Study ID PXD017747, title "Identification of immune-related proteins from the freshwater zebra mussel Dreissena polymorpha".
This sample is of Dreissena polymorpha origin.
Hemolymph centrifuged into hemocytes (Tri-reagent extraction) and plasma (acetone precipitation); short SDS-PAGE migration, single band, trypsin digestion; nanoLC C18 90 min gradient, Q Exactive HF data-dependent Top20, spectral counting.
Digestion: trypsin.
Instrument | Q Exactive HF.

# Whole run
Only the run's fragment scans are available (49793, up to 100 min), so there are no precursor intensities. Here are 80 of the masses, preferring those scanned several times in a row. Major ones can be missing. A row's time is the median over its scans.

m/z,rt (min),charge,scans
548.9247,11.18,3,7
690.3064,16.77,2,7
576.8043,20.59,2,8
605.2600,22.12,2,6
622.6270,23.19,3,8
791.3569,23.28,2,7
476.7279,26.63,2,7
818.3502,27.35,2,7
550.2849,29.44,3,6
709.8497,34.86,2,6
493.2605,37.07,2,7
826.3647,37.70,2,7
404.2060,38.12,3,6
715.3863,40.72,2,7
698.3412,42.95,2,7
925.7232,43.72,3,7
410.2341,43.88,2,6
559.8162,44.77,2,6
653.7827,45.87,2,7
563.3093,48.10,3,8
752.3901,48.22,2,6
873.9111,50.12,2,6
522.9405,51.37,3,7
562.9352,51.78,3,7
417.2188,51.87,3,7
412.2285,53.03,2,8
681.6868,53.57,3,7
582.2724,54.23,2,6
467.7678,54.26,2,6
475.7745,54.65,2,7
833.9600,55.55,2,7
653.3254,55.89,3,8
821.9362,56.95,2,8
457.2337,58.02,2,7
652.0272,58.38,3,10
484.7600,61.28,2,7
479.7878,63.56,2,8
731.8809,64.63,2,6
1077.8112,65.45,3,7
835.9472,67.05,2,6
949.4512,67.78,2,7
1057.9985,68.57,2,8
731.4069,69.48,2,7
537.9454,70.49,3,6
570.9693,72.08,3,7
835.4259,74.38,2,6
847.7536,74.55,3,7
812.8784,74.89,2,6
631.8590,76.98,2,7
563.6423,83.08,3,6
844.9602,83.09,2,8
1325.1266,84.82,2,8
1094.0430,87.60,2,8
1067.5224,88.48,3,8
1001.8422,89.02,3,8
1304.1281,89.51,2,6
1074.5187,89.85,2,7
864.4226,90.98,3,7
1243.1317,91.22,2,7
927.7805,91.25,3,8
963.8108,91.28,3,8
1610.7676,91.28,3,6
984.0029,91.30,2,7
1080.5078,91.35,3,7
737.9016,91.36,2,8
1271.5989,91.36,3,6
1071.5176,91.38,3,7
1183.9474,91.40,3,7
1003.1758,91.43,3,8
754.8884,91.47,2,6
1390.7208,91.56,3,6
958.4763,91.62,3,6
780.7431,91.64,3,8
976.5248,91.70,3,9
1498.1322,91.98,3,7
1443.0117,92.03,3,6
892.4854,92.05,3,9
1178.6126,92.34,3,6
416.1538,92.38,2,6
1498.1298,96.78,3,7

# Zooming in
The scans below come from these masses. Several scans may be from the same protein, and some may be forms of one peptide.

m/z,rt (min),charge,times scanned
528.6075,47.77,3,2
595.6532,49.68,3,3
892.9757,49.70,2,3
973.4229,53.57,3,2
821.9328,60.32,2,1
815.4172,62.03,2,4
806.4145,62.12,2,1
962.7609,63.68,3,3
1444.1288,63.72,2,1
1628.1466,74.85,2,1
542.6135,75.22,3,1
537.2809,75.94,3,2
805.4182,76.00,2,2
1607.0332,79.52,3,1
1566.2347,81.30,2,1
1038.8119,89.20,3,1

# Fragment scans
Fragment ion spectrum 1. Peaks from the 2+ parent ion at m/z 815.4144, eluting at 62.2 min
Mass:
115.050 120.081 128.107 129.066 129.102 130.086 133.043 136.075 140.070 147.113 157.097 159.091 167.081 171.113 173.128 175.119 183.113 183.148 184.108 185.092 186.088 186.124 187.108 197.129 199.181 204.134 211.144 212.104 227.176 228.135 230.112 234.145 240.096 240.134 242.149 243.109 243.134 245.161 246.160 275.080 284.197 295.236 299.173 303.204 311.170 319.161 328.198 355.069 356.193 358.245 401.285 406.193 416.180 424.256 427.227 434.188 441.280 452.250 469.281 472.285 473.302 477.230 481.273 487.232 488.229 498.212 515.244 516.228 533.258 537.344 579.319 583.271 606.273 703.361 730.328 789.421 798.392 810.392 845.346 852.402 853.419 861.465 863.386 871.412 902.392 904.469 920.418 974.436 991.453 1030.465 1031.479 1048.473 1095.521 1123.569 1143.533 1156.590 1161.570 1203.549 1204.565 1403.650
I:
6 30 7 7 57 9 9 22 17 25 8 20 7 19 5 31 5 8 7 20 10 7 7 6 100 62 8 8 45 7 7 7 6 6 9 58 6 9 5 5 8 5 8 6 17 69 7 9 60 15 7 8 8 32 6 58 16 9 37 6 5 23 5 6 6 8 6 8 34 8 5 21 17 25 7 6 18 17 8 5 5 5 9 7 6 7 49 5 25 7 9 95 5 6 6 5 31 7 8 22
Peptide: ILGGQLGAGC(cam)GLVDN(deam)GK (prob. 99%)
Fragment assignments: {"199.181": "a(2)", "1048.473": "y(11)", "319.161": "y(3)", "204.134": "y(2)", "356.193": "internal LGGQ", "434.188": "y(4)", "243.109": "internal GGQ", "129.102": "y(1)-H2O", "920.418": "y(9)", "227.176": "b(2)", "469.281": "b(5)", "533.258": "y(5)", "1161.570": "y(12)", "991.453": "y(10)", "147.113": "y(1)", "703.361": "y(7)", "1403.650": "y(15)", "171.113": "internal LG", "441.280": "a(5)", "186.088": "internal GQ", "242.149": "internal QL", "452.250": "b(5)-NH3", "133.043": "imm C(cam)", "863.386": "y(8)", "130.086": "y(1)-NH3", "284.197": "b(3)", "516.228": "y(5)-NH3", "299.173": "internal GQL", "416.180": "y(4)-H2O", "228.135": "internal LGG", "1030.465": "y(11)-H2O", "187.108": "y(2)-NH3", "129.066": "internal GA", "186.124": "y(2)-H2O", "115.050": "internal GG", "1143.533": "y(12)-H2O", "515.244": "y(5)-H2O", "974.436": "y(10)-NH3", "275.080": "internal GC(cam)G"}

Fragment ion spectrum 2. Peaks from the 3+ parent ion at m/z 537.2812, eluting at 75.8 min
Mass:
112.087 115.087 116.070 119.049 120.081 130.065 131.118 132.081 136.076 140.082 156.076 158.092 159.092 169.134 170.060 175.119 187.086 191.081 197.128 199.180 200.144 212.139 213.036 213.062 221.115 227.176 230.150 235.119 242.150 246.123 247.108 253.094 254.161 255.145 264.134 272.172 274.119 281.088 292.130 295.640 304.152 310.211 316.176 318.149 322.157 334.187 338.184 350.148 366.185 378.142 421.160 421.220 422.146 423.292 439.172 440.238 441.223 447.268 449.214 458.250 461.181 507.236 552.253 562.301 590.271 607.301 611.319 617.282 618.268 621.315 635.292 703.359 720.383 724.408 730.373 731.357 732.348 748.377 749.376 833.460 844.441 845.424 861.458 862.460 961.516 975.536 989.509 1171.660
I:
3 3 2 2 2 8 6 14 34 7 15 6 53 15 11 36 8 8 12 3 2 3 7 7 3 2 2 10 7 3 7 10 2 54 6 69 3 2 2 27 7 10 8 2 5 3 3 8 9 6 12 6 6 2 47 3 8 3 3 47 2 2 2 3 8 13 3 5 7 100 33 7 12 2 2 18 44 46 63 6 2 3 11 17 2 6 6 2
Peptide: WDHPVLLQYWPR (prob. 99%)
Fragment assignments: {"621.315": "y(4)", "272.172": "y(2)", "749.376": "y(5)", "255.145": "y(2)-NH3", "159.092": "imm W", "439.172": "b(3)", "458.250": "y(3)", "748.377": "b(6)", "732.348": "y(5)-NH3", "175.119": "y(1)", "136.076": "imm Y", "635.292": "b(5)", "862.460": "y(6)", "169.134": "internal PV-CO", "607.301": "a(5)", "197.128": "internal PV", "720.383": "a(6)", "421.160": "b(3)-H2O", "861.458": "b(7)", "310.211": "internal PVL", "235.119": "internal HP", "253.094": "internal DH", "350.148": "internal YW", "441.223": "y(3)-NH3", "242.150": "internal LQ", "264.134": "internal QY-CO", "158.092": "y(1)-NH3", "989.509": "b(8)", "975.536": "y(7)", "322.157": "internal YW-CO", "617.282": "b(5)-H2O", "845.424": "y(6)-NH3", "334.187": "internal HPV", "447.268": "internal HPVL", "199.180": "internal LL-CO", "274.119": "a(2)", "112.087": "imm R-NH3", "221.115": "y(3)-NH3++", "449.214": "internal DHPV", "440.238": "y(3)-H2O", "254.161": "y(2)-H2O", "730.373": "b(6)-H2O", "227.176": "internal LL", "292.130": "internal QY", "1171.660": "y(9)", "318.149": "b(5)++"}

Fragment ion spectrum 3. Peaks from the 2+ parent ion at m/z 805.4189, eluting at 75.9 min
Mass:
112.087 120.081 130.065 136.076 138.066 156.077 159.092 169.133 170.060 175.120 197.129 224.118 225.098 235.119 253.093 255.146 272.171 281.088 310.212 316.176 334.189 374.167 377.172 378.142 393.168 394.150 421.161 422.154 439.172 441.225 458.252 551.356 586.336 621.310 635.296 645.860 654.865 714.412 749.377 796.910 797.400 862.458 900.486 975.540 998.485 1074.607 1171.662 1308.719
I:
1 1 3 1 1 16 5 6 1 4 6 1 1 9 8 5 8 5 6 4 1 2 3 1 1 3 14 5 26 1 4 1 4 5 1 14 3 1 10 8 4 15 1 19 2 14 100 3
The same neutral mass as scan 2, at another charge and at about the same time. The peaks in common include that scan's y(1), y(2), y(3), y(4), y(5), y(6), y(7) and y(9).
Peptide: WDHPVLLQYWPR (prob. 99%)
Fragment assignments: {"1171.662": "y(9)", "439.172": "b(3)", "975.540": "y(7)", "862.458": "y(6)", "421.161": "b(3)-H2O", "1074.607": "y(8)", "749.377": "y(5)", "235.119": "internal HP", "253.093": "internal DH", "796.910": "parent-NH3++", "272.171": "y(2)", "169.133": "internal PV-CO", "197.129": "internal PV", "310.212": "internal PVL", "255.146": "y(2)-NH3", "159.092": "imm W", "621.310": "y(4)", "175.120": "y(1)", "458.252": "y(3)", "586.336": "y(9)++", "654.865": "y(10)++", "1308.719": "y(10)", "635.296": "b(5)", "112.087": "imm R-NH3", "551.356": "internal PVLLQ", "225.098": "internal DH-CO", "441.225": "y(3)-NH3", "334.189": "internal HPV", "136.076": "imm Y"}

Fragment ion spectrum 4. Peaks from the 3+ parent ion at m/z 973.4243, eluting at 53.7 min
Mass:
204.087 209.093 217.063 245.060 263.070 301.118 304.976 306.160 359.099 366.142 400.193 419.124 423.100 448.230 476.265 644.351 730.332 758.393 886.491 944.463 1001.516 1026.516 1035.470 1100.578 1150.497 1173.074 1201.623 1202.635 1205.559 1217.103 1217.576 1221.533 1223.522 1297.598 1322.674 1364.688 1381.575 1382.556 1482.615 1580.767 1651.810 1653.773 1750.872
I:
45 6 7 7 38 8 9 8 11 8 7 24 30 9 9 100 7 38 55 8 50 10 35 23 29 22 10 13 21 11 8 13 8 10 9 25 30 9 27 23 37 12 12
Peptide: M(ox)DC(cam)SPNM(ox)YHVASEYTVDKNPVWSR (prob. 99%)
Fragment assignments: {"644.351": "y(5)", "886.491": "y(7)", "1001.516": "y(8)", "758.393": "y(6)", "263.070": "b(2)", "1651.810": "y(14)", "423.100": "b(3)", "1364.688": "y(11)", "1100.578": "y(9)", "1580.767": "y(13)", "1202.635": "y(10) M+1", "1750.872": "y(15)", "359.099": "b(3)-CH4SO", "1201.623": "y(10)", "448.230": "y(3)", "944.463": "y(16)++", "245.060": "b(2)-H2O"}

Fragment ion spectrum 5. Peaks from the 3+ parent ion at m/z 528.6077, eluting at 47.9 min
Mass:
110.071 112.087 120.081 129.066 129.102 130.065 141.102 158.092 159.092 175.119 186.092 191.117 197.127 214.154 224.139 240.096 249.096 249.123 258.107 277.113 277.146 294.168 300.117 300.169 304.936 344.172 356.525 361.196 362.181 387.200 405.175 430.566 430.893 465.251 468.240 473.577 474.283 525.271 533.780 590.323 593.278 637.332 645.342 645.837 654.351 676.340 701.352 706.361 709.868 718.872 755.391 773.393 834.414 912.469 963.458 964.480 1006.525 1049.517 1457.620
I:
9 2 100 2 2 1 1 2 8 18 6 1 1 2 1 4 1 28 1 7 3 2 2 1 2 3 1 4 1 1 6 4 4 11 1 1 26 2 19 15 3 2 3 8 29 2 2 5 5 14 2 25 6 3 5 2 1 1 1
Peptide: FEQLHRPSDLWR (prob. 99%)
Fragment assignments: {"120.081": "imm F", "654.351": "y(10)++", "249.123": "a(2)", "474.283": "y(3)", "773.393": "y(6)", "533.780": "y(8)++", "175.119": "y(1)", "590.323": "y(9)++", "718.872": "y(11)++", "465.251": "y(7)++", "110.071": "imm H", "645.837": "y(10)-NH3++", "159.092": "imm W", "405.175": "b(3)", "709.868": "y(11)-H2O++", "240.096": "internal EQ-H2O", "361.196": "y(2)", "344.172": "y(2)-NH3", "645.342": "y(10)-H2O++", "912.469": "y(7)-NH3", "525.271": "y(8)-NH3++", "294.168": "internal HR", "676.340": "y(5)", "158.092": "y(1)-NH3", "300.117": "internal PSD", "112.087": "imm R-NH3", "258.107": "internal EQ", "387.200": "y(6)++", "300.169": "internal LW", "1049.517": "y(8)-NH3"}

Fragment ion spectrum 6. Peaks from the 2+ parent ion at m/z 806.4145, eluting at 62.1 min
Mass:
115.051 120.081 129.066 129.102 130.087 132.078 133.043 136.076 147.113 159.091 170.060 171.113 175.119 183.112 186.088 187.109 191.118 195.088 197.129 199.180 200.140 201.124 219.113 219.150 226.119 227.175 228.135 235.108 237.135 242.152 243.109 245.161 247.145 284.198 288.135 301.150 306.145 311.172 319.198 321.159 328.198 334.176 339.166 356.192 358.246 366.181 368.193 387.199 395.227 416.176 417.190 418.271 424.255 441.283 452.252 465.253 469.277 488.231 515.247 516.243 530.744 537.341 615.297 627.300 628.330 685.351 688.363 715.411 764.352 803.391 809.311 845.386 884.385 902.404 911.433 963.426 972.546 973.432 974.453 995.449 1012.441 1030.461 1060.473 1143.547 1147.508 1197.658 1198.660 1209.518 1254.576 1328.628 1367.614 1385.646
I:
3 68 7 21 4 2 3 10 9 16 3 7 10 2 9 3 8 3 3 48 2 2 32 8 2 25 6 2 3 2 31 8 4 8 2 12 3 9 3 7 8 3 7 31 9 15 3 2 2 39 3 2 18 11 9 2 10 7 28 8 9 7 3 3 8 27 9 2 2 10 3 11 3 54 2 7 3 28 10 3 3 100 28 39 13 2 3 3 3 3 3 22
Against scan 1, the neutral mass is about 18.00 Da lighter. The peaks in common include scan 1's b(2), b(3), b(5) and y(1). Shifted by that mass: scan 1's y(5) to 515.247, y(7) to 685.351, y(8) to 845.386, y(9) to 902.404, y(10) to 973.432.
Peptide: ILGGQLGAGC(cam)GLVDN(-nh3)GK (prob. 70%)
Fragment assignments: {"1030.461": "y(11)", "902.404": "y(9)", "199.180": "a(2)", "1143.547": "y(12)", "416.176": "y(4)", "356.192": "internal LGGQ", "243.109": "internal GGQ", "515.247": "y(5)", "973.432": "y(10)", "685.351": "y(7)", "227.175": "b(2)", "1385.646": "y(15)", "129.102": "y(1)-H2O", "301.150": "y(3)", "441.283": "a(5)", "845.386": "y(8)", "469.277": "b(5)", "147.113": "y(1)", "452.252": "b(5)-NH3", "186.088": "internal GQ", "628.330": "y(6)", "284.198": "b(3)", "171.113": "internal LG", "129.066": "internal GA", "228.135": "internal LGG", "130.087": "y(1)-NH3", "1254.576": "y(13)-NH3", "115.051": "internal GG", "1328.628": "y(14)", "627.300": "y(13)-H2O++", "133.043": "imm C(cam)", "884.385": "y(9)-H2O", "187.109": "y(2)-NH3", "242.152": "internal QL"}

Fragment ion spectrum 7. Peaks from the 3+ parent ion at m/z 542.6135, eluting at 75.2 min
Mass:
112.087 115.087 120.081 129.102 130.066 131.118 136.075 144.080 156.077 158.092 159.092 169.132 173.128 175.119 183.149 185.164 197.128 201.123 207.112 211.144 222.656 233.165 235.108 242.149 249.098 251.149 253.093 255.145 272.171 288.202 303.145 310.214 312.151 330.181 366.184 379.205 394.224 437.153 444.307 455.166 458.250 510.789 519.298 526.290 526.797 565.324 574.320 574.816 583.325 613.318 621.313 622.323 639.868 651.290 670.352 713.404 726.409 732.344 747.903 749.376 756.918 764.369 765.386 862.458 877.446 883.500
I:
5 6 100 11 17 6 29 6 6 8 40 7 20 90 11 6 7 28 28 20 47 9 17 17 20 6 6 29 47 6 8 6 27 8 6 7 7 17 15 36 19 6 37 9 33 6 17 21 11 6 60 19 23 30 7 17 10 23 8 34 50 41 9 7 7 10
Against scan 3, this peptide measures about 16.00 Da heavier. Shared peaks include scan 3's y(1), y(2), y(3), y(4), y(5) and y(6). Shifted by that mass: scan 3's b(3) to 455.166, b(5) to 651.290.
Peptide: W(ox)DHPVLLQYWPR (prob. 55%); else WDH(ox)PVLLQYWPR (prob. 20%)
These differ only in where the modification sits.
Fragment assignments for the first candidate: {"175.119": "y(1)", "621.313": "y(4)", "272.171": "y(2)", "764.369": "b(6)", "159.092": "imm W", "455.166": "b(3)", "749.376": "y(5)", "651.290": "b(5)", "136.075": "imm Y", "255.145": "y(2)-NH3", "732.344": "y(5)-NH3", "458.250": "y(3)", "437.153": "b(3)-H2O", "158.092": "y(1)-NH3", "862.458": "y(6)", "877.446": "b(7)", "310.214": "internal PVL", "112.087": "imm R-NH3"}

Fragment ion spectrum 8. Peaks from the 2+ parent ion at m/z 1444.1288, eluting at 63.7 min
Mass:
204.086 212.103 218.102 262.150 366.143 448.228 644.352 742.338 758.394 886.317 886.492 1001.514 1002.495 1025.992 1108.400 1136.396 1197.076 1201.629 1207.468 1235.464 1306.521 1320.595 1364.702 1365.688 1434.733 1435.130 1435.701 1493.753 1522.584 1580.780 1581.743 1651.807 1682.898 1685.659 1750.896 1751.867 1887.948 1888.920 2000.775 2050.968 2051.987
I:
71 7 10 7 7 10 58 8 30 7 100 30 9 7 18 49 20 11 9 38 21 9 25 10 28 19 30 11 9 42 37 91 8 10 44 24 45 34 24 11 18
Peptide: MDC(cam)SPNMYHVASEYTVDKNPVWSR isolated at M+1 (prob. 90%)
Fragment assignments: {"886.492": "y(7)", "1651.807": "y(14)", "644.352": "y(5)", "1136.396": "b(9)", "1887.948": "y(16)", "1750.896": "y(15)", "1580.780": "y(13)", "1235.464": "b(10)", "1001.514": "y(8)", "758.394": "y(6)", "1364.702": "y(11)", "2000.775": "b(17)", "1306.521": "b(11)", "1197.076": "y(20)++", "1435.130": "parent-NH3++", "1108.400": "a(9)", "2051.987": "y(17) M+1", "2050.968": "y(17)", "1201.629": "y(10)", "1493.753": "y(12)", "448.228": "y(3)", "1685.659": "b(14)", "1207.468": "a(10)", "1522.584": "b(13)", "1320.595": "y(22)++", "742.338": "internal PNMYHV", "262.150": "y(2)", "212.103": "internal PN", "1025.992": "y(17)++"}

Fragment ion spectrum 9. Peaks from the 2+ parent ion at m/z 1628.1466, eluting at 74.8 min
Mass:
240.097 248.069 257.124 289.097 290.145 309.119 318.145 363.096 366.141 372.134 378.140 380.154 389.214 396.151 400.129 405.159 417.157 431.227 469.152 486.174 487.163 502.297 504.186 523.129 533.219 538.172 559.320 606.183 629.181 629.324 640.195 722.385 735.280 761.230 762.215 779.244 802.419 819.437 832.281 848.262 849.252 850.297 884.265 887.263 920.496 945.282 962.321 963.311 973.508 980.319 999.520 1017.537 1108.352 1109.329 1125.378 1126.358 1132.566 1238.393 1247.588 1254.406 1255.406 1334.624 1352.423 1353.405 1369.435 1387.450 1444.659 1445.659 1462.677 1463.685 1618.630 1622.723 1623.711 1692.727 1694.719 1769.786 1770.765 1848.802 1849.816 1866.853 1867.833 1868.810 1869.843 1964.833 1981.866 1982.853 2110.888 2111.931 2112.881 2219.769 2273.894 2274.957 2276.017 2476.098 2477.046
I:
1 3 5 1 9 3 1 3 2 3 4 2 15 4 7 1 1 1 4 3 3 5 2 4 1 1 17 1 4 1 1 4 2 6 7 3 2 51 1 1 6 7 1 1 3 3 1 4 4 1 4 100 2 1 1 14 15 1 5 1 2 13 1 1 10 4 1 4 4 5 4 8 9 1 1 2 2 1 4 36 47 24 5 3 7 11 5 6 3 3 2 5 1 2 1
Peptide: QGAC(cam)SC(cam)DSNYEDPFC(cam)QSDDPTPYGIVDR isolated at M+2 (prob. 99%)
Fragment assignments: {"1017.537": "y(9)", "819.437": "y(7)", "1866.853": "y(16)", "559.320": "y(5)", "389.214": "y(3)", "1132.566": "y(10)", "1126.358": "b(10)-NH3", "1334.624": "y(12)", "1982.853": "y(17) M+1", "1369.435": "b(12)-H2O", "290.145": "y(2)", "1622.723": "y(14)", "400.129": "b(4)-NH3", "1981.866": "y(17)", "762.215": "b(7)-NH3", "761.230": "b(7)-H2O", "849.252": "b(8)-NH3", "1247.588": "y(11)", "1463.685": "y(13) M+1", "257.124": "b(3)", "2110.888": "y(18)", "502.297": "y(4)", "1618.630": "parent-NH3++", "1462.677": "y(13)", "1445.659": "y(13)-NH3", "999.520": "y(9)-H2O", "1849.816": "y(16)-NH3", "523.129": "internal C(cam)SC(cam)D", "1387.450": "b(12)", "722.385": "y(6)", "487.163": "b(5)-NH3", "363.096": "internal SC(cam)D", "1964.833": "y(17)-NH3", "779.244": "b(7)", "248.069": "internal C(cam)S", "486.174": "b(5)-H2O", "920.496": "y(8)", "735.280": "internal PFC(cam)QSD", "1255.406": "b(11)-NH3", "1769.786": "y(15)", "802.419": "y(7)-NH3", "504.186": "b(5)", "533.219": "internal PFC(cam)Q", "1254.406": "b(11)-H2O", "1125.378": "b(10)-H2O", "1848.802": "y(16)-H2O", "240.097": "b(3)-NH3", "405.159": "internal PFC(cam)", "431.227": "internal PYGI", "1444.659": "y(13)-H2O", "289.097": "internal C(cam)Q", "417.157": "b(4)", "848.262": "b(8)-H2O", "980.319": "b(9)", "962.321": "b(9)-H2O", "318.145": "internal PYG"}

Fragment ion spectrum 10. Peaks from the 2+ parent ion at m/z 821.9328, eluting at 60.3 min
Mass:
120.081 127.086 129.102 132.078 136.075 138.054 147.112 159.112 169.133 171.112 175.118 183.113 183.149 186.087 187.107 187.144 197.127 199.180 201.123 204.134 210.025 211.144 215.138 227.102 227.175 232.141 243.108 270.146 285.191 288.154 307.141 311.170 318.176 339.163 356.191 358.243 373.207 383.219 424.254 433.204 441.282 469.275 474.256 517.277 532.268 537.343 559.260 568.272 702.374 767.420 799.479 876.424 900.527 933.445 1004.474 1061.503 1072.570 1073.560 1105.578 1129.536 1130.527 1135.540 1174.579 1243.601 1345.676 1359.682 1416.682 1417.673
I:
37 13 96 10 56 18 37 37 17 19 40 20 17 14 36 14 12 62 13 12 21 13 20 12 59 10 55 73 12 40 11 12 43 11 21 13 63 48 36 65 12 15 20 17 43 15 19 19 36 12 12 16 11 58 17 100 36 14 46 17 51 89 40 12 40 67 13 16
Against scan 1, this peptide measures about 13.04 Da heavier. Recurring here: that scan's b(2), b(5), y(1) and y(2). Shifted by that mass: that scan's y(8) to 876.424, y(9) to 933.445, y(10) to 1004.474, y(11) to 1061.503, y(15) to 1416.682.
Peptide: ILGGQLGAGC(pam)GLVDNGK (prob. 90%)
Fragment assignments: {"1061.503": "y(11)", "129.102": "y(1)-H2O", "1359.682": "y(14)", "433.204": "y(4)", "199.180": "a(2)", "227.175": "b(2)", "933.445": "y(9)", "243.108": "internal GGQ", "532.268": "y(5)", "318.176": "y(3)", "1174.579": "y(12)", "147.112": "y(1)", "702.374": "y(7)", "187.107": "y(2)-NH3", "356.191": "internal LGGQ", "1004.474": "y(10)", "876.424": "y(8)", "469.275": "b(5)", "186.087": "internal GAG", "1416.682": "y(15)", "441.282": "a(5)", "204.134": "y(2)"}

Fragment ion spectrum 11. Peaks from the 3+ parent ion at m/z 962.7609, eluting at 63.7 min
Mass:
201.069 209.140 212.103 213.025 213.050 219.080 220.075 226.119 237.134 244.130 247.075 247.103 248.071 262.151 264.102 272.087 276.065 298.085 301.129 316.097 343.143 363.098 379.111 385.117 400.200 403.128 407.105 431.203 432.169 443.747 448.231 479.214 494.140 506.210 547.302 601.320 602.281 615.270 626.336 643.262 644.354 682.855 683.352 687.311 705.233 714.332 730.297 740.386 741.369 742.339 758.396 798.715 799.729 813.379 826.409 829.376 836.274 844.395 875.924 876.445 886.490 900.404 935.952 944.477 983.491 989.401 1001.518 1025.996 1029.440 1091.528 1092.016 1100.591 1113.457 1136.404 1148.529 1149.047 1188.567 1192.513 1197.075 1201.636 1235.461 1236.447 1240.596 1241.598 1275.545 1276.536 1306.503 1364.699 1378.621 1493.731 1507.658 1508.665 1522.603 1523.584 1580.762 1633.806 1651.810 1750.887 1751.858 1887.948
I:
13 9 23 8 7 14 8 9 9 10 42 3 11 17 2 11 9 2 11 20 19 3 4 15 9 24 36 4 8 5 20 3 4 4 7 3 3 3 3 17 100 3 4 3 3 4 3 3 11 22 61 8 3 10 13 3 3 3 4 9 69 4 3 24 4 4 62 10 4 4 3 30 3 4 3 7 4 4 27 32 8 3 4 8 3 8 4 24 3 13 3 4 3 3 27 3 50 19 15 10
Compared with scan 4, the neutral mass is about 31.99 Da lighter. The peaks in common include scan 4's y(8), y(9), y(10), y(11), y(13), y(14), y(15) and y(16)++.
Peptide: MDC(cam)SPNMYHVASEYTVDKNPVWSR (prob. 99%)
Fragment assignments: {"644.354": "y(5)", "886.490": "y(7)", "1001.518": "y(8)", "758.396": "y(6)", "1651.810": "y(14)", "247.075": "b(2)", "407.105": "b(3)", "1201.636": "y(10)", "1100.591": "y(9)", "1580.762": "y(13)", "1197.075": "y(20)++", "1364.699": "y(11)", "944.477": "y(16)++", "212.103": "internal PN", "742.339": "internal PNMYHV", "448.231": "y(3)", "343.143": "internal PNM", "1750.887": "y(15)", "643.262": "internal PNMYH", "262.151": "y(2)", "219.080": "a(2)", "826.409": "y(14)++", "1493.731": "y(12)", "301.129": "internal YH", "248.071": "internal C(cam)S", "741.369": "y(6)-NH3", "1887.948": "y(16)", "1025.996": "y(17)++", "244.130": "internal DK", "276.065": "internal DC(cam)", "237.134": "internal HV", "209.140": "internal HV-CO", "400.200": "internal YHV", "1235.461": "b(10)", "432.169": "internal MYH", "220.075": "internal C(cam)S-CO", "547.302": "y(4)", "443.747": "y(7)++", "1136.404": "b(9)", "1091.528": "y(18)++", "506.210": "internal PNMY", "379.111": "a(3)", "1306.503": "b(11)", "875.924": "y(15)++", "494.140": "b(4)", "1188.567": "y(20)-NH3++", "983.491": "y(8)-H2O", "683.352": "y(11)++ M+1", "431.203": "y(3)-NH3", "1240.596": "y(21)++", "601.320": "y(10)++", "1522.603": "b(13)", "682.855": "y(11)++", "705.233": "b(6)", "1113.457": "b(19)-NH3++", "1633.806": "y(14)-H2O", "363.098": "internal DC(cam)S", "1148.529": "y(19)++", "626.336": "y(5)-H2O", "836.274": "b(7)", "935.952": "y(16)-NH3++", "740.386": "y(6)-H2O", "479.214": "internal YTVD"}

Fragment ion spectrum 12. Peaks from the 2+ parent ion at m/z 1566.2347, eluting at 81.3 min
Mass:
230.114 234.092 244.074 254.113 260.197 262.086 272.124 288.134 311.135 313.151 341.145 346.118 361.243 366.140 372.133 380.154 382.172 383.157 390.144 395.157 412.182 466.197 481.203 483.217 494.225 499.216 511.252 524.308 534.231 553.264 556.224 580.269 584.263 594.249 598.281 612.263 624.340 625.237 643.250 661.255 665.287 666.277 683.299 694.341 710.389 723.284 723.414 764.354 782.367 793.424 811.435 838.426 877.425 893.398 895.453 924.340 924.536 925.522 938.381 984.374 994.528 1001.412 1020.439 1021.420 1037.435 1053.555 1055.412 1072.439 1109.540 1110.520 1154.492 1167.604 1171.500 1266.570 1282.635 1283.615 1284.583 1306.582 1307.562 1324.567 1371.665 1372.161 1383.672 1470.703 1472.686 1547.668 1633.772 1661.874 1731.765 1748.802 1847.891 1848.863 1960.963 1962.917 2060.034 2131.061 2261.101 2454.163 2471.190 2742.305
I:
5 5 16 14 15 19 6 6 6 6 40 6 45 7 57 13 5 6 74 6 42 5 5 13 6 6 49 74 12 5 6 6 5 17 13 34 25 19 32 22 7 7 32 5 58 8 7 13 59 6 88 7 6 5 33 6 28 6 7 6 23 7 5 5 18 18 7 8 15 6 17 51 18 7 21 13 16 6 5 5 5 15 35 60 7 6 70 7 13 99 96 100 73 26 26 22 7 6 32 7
Peptide: C(cam)TQPSSPNEAVIVDYSTDNEITWYTLK (prob. 99%)
Fragment assignments: {"1748.802": "b(16)", "1847.891": "y(15)", "811.435": "y(6)", "390.144": "b(3)", "524.308": "y(4)", "1960.963": "y(16)", "1633.772": "y(13)", "1470.703": "y(12)", "710.389": "y(5)", "372.133": "b(3)-H2O", "1167.604": "y(9)", "511.252": "internal PNEAV", "361.243": "y(3)", "412.182": "internal PNEA", "341.145": "internal PNE", "1383.672": "b(13)", "612.263": "internal PSSPNE", "2471.190": "y(21)", "643.250": "b(6)-H2O", "924.536": "y(7)", "2060.034": "y(17)", "624.340": "internal PNEAVI", "661.255": "b(6)", "2131.061": "y(18)", "1282.635": "y(10)", "262.086": "b(2)", "1053.555": "y(8)", "1171.500": "b(11)", "1154.492": "b(11)-NH3", "244.074": "b(2)-H2O", "1284.583": "b(12)", "260.197": "y(2)", "1372.161": "y(24)++ M+1", "254.113": "internal PSS-H2O", "483.217": "internal PSSPN", "1731.765": "b(16)-NH3", "1072.439": "b(10)", "1266.570": "b(12)-H2O", "1055.412": "b(10)-NH3", "1001.412": "b(9)", "2742.305": "y(24)", "556.224": "b(5)-H2O", "793.424": "y(6)-H2O", "313.151": "internal QPS", "2454.163": "y(21)-NH3", "288.134": "internal TW", "272.124": "internal PSS", "984.374": "b(9)-NH3", "1371.665": "y(24)++", "234.092": "a(2)", "230.114": "internal TQ"}

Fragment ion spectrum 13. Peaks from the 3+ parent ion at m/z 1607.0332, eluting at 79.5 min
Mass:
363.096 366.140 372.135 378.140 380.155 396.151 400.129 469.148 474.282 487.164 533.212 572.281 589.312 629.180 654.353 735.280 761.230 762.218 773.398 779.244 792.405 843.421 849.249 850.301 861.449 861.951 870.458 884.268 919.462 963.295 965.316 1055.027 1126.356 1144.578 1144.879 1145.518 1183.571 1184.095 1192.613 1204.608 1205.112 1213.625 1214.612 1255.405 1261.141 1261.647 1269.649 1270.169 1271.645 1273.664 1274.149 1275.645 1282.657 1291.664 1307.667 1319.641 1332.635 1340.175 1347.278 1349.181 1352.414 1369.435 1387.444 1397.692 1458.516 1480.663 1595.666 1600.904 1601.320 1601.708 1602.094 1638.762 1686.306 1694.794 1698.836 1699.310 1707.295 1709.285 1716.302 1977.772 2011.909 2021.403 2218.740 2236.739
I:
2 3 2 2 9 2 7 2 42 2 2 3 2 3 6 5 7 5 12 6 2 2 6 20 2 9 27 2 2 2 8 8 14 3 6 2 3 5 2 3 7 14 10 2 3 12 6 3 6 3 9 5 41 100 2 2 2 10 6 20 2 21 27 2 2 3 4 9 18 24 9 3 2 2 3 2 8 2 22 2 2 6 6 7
Peptide: QGAC(cam)SC(cam)DSNYEDPFC(cam)QSDDPTPYGIVDRFEQLHRPSDLWR isolated at M+1 (prob. 90%)
Fragment assignments: {"1291.664": "y(21)++", "474.282": "y(3)", "1282.657": "y(21)-H2O++", "870.458": "y(13)++", "1387.444": "b(12)", "1716.302": "y(28)++", "1369.435": "b(12)-H2O", "1349.181": "y(22)++", "1126.356": "b(10)-NH3", "773.398": "y(6)", "1340.175": "y(22)-H2O++", "861.951": "y(13)-NH3++", "1707.295": "y(28)-H2O++", "2236.739": "b(19)", "761.230": "b(7)-H2O", "400.129": "b(4)-NH3", "2218.740": "b(19)-H2O", "779.244": "b(7)", "654.353": "y(10)++", "849.249": "b(8)-NH3", "762.218": "b(7)-NH3", "1184.095": "y(19)-NH3++", "735.280": "internal PFC(cam)QSD", "572.281": "y(4)-NH3", "792.405": "y(12)++", "1255.405": "b(11)-NH3", "963.295": "b(9)-NH3", "861.449": "y(13)-H2O++", "1397.692": "y(23)-H2O++", "919.462": "y(14)-NH3++", "2011.909": "y(33)-NH3++", "1192.613": "y(19)++", "589.312": "y(4)", "363.096": "internal SC(cam)D", "487.164": "b(5)-NH3"}

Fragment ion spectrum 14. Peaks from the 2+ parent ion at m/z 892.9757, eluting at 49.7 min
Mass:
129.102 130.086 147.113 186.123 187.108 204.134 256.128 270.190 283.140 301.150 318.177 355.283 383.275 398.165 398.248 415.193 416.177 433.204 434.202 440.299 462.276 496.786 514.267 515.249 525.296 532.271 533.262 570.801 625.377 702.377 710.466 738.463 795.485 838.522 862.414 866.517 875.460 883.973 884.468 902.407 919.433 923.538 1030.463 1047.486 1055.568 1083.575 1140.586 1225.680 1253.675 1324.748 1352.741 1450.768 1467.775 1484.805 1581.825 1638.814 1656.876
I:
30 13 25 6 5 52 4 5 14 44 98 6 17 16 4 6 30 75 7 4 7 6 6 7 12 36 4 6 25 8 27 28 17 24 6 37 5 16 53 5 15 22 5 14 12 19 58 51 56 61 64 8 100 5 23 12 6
Against scan 10, this peptide measures about 142.09 Da heavier. Recurring here: that scan's y(1), y(2), y(3), y(4), y(5) and y(7).
Peptide: RILGGQLGAGC(cam)GLVDNGK (prob. 99%)
Fragment assignments: {"1467.775": "b(15)", "318.177": "y(3)", "433.204": "y(4)", "1352.741": "b(14)", "1324.748": "a(14)", "1140.586": "b(12)", "1253.675": "b(13)", "884.468": "parent-NH3++", "204.134": "y(2)", "1225.680": "a(13)", "301.150": "y(3)-NH3", "866.517": "b(9)", "532.271": "y(5)", "416.177": "y(4)-NH3", "129.102": "y(1)-H2O", "738.463": "b(7)", "710.466": "a(7)", "147.113": "y(1)", "625.377": "b(6)", "838.522": "a(9)", "1581.825": "b(16)", "923.538": "b(10)", "1083.575": "b(11)", "795.485": "b(8)", "383.275": "b(3)", "883.973": "parent-H2O++", "919.433": "y(9)", "1047.486": "y(11)", "130.086": "y(1)-NH3", "1638.814": "b(17)", "702.377": "y(7)", "1450.768": "b(15)-NH3", "462.276": "b(10)++", "515.249": "y(5)-NH3", "862.414": "y(8)", "514.267": "y(5)-H2O", "415.193": "y(4)-H2O", "570.801": "b(12)++", "186.123": "y(2)-H2O", "355.283": "a(3)", "270.190": "b(2)", "902.407": "y(9)-NH3", "187.108": "y(2)-NH3", "1030.463": "y(11)-NH3", "440.299": "b(4)"}

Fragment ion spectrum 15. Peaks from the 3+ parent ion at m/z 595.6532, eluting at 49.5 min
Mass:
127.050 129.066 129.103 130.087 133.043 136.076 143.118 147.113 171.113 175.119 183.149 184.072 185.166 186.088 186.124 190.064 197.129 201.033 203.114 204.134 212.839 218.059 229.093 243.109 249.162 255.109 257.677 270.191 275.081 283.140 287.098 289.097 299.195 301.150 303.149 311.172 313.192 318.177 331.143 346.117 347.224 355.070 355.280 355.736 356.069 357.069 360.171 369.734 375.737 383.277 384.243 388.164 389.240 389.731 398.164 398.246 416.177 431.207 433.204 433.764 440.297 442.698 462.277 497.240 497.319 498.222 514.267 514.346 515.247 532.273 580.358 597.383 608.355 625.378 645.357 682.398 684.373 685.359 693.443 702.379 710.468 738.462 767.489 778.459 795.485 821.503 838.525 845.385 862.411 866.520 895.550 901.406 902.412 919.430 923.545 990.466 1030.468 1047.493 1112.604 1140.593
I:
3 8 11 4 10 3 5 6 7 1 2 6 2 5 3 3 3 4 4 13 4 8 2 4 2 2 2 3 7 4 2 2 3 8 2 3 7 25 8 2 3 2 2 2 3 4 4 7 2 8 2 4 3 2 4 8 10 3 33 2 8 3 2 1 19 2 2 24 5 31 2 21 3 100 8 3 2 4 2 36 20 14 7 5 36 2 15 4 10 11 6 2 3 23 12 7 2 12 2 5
The same neutral mass as scan 14, in a different charge state and at about the same time. The peaks in common include that scan's y(2), y(3), y(4), y(5), y(7), y(8), y(9) and y(11).
Peptide: RILGGQLGAGC(cam)GLVDNGK (prob. 99%)
Fragment assignments: {"625.378": "b(6)", "795.485": "b(8)", "702.379": "y(7)", "433.204": "y(4)", "532.273": "y(5)", "318.177": "y(3)", "919.430": "y(9)", "597.383": "a(6)", "710.468": "a(7)", "497.319": "b(5)", "838.525": "a(9)", "738.462": "b(7)", "204.134": "y(2)", "923.545": "b(10)", "1047.493": "y(11)", "866.520": "b(9)", "129.103": "y(1)-H2O", "416.177": "y(4)-NH3", "133.043": "imm C(cam)", "862.411": "y(8)", "645.357": "y(6)", "383.277": "b(3)", "331.143": "internal C(cam)GL", "218.059": "internal GC(cam)", "398.246": "b(8)++", "129.066": "internal GA", "440.297": "b(4)", "301.150": "y(3)-NH3", "171.113": "internal LG", "767.489": "a(8)", "275.081": "internal GC(cam)G", "313.192": "b(6)++", "990.466": "y(10)", "369.734": "b(7)++", "147.113": "y(1)", "895.550": "a(10)", "186.088": "internal GQ", "778.459": "b(8)-NH3", "1140.593": "b(12)", "143.118": "internal LG-CO", "515.247": "y(5)-NH3", "685.359": "y(7)-NH3", "130.087": "y(1)-NH3", "243.109": "internal GGQ", "388.164": "internal GC(cam)GL", "845.385": "y(8)-NH3", "270.191": "b(2)", "186.124": "y(2)-H2O", "902.412": "y(9)-NH3", "190.064": "internal GC(cam)-CO", "608.355": "b(6)-NH3", "389.240": "b(8)-H2O++", "684.373": "y(7)-H2O", "462.277": "b(10)++", "1112.604": "a(12)", "249.162": "b(5)++", "355.280": "a(3)", "389.731": "b(8)-NH3++", "433.764": "b(9)++", "1030.468": "y(11)-NH3", "287.098": "internal DNG", "514.267": "y(5)-H2O", "289.097": "internal AGC(cam)", "346.117": "internal GAGC(cam)"}

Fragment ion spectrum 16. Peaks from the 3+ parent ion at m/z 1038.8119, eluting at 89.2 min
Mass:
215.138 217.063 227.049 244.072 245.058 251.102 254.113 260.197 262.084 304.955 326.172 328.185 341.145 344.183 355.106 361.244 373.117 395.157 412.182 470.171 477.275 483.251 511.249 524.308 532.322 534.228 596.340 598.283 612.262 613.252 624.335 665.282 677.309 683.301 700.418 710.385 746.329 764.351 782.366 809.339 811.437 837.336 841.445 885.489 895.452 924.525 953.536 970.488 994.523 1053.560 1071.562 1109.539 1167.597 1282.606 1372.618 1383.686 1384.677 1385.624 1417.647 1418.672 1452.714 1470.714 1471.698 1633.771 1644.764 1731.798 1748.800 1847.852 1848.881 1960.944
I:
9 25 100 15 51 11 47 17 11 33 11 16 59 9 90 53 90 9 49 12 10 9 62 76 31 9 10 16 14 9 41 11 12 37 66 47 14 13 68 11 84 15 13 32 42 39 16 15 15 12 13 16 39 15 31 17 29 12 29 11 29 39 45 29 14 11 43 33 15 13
Relative to scan 12, the neutral mass is about 17.04 Da lighter. The peaks in common include scan 12's y(6), y(7), y(8), y(9), y(12), y(13), y(15) and y(16).
Peptide: C(pyrocam)TQPSSPNEAVIVDYSTDNEITWYTLK (prob. 75%)
Fragment assignments: {"227.049": "b(2)-H2O", "373.117": "b(3)", "355.106": "b(3)-H2O", "811.437": "y(6)", "524.308": "y(4)", "511.249": "internal PNEAV", "341.145": "internal PNE", "361.244": "y(3)", "245.058": "b(2)", "412.182": "internal PNEA", "710.385": "y(5)", "1748.800": "y(14)", "624.335": "internal PNEAVI", "924.525": "y(7)", "1167.597": "y(9)", "1470.714": "y(12)", "1847.852": "y(15)", "1633.771": "y(13)", "1452.714": "y(12)-H2O", "217.063": "a(2)", "1383.686": "y(11)", "260.197": "y(2)", "328.185": "internal IVD", "612.262": "internal PSSPNE", "1960.944": "y(16)", "470.171": "b(4)", "1053.560": "y(8)", "1731.798": "y(14)-NH3", "251.102": "internal YS", "326.172": "internal EIT-H2O", "344.183": "internal EIT", "215.138": "internal IT"}

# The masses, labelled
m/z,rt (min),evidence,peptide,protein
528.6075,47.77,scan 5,FEQLHRPSDLWR,Reelin (A0A9D4FR46)
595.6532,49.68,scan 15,RILGGQLGAGC(cam)GLVDNGK,Reelin (A0A9D4FR46)
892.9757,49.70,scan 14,RILGGQLGAGC(cam)GLVDNGK,Reelin (A0A9D4FR46)
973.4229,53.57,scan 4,M(ox)DC(cam)SPNM(ox)YHVASEYTVDKNPVWSR,a variant or close relative of Reelin (A0A9D4FR46)
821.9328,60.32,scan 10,ILGGQLGAGC(pam)GLVDNGK,Reelin (A0A9D4FR46)
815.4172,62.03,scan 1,ILGGQLGAGC(cam)GLVDN(deam)GK,Reelin (A0A9D4FR46)
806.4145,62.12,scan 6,ILGGQLGAGC(cam)GLVDN(-nh3)GK (uncertain),"Reelin (A0A9D4FR46), if the peptide is right"
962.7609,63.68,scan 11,MDC(cam)SPNMYHVASEYTVDKNPVWSR,a variant or close relative of Reelin (A0A9D4FR46)
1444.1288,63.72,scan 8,MDC(cam)SPNMYHVASEYTVDKNPVWSR isolated at M+1,a variant or close relative of Reelin (A0A9D4FR46)
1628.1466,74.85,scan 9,QGAC(cam)SC(cam)DSNYEDPFC(cam)QSDDPTPYGIVDR isolated at M+2,Reelin (A0A9D4FR46)
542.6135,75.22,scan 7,W(ox)DHPVLLQYWPR (uncertain),"Reelin (A0A9D4FR46), if the peptide is right"
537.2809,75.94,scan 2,WDHPVLLQYWPR,Reelin (A0A9D4FR46)
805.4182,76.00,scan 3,WDHPVLLQYWPR,Reelin (A0A9D4FR46)
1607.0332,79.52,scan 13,QGAC(cam)SC(cam)DSNYEDPFC(cam)QSDDPTPYGIVDRFEQLHRPSDLWR isolated at M+1,Reelin (A0A9D4FR46)
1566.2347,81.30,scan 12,C(cam)TQPSSPNEAVIVDYSTDNEITWYTLK,Reelin (A0A9D4FR46)
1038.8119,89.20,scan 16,C(pyrocam)TQPSSPNEAVIVDYSTDNEITWYTLK (uncertain),"Reelin (A0A9D4FR46), if the peptide is right"

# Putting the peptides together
- Scans 1, 2, 3, 4, 5, 8, 9, 10, 11, 12, 13, 14 and 15: 8 peptides of Reelin (DPMN_131701, A0A9D4FR46) or of its close relatives. Scans 6, 7 and 16 may belong here too.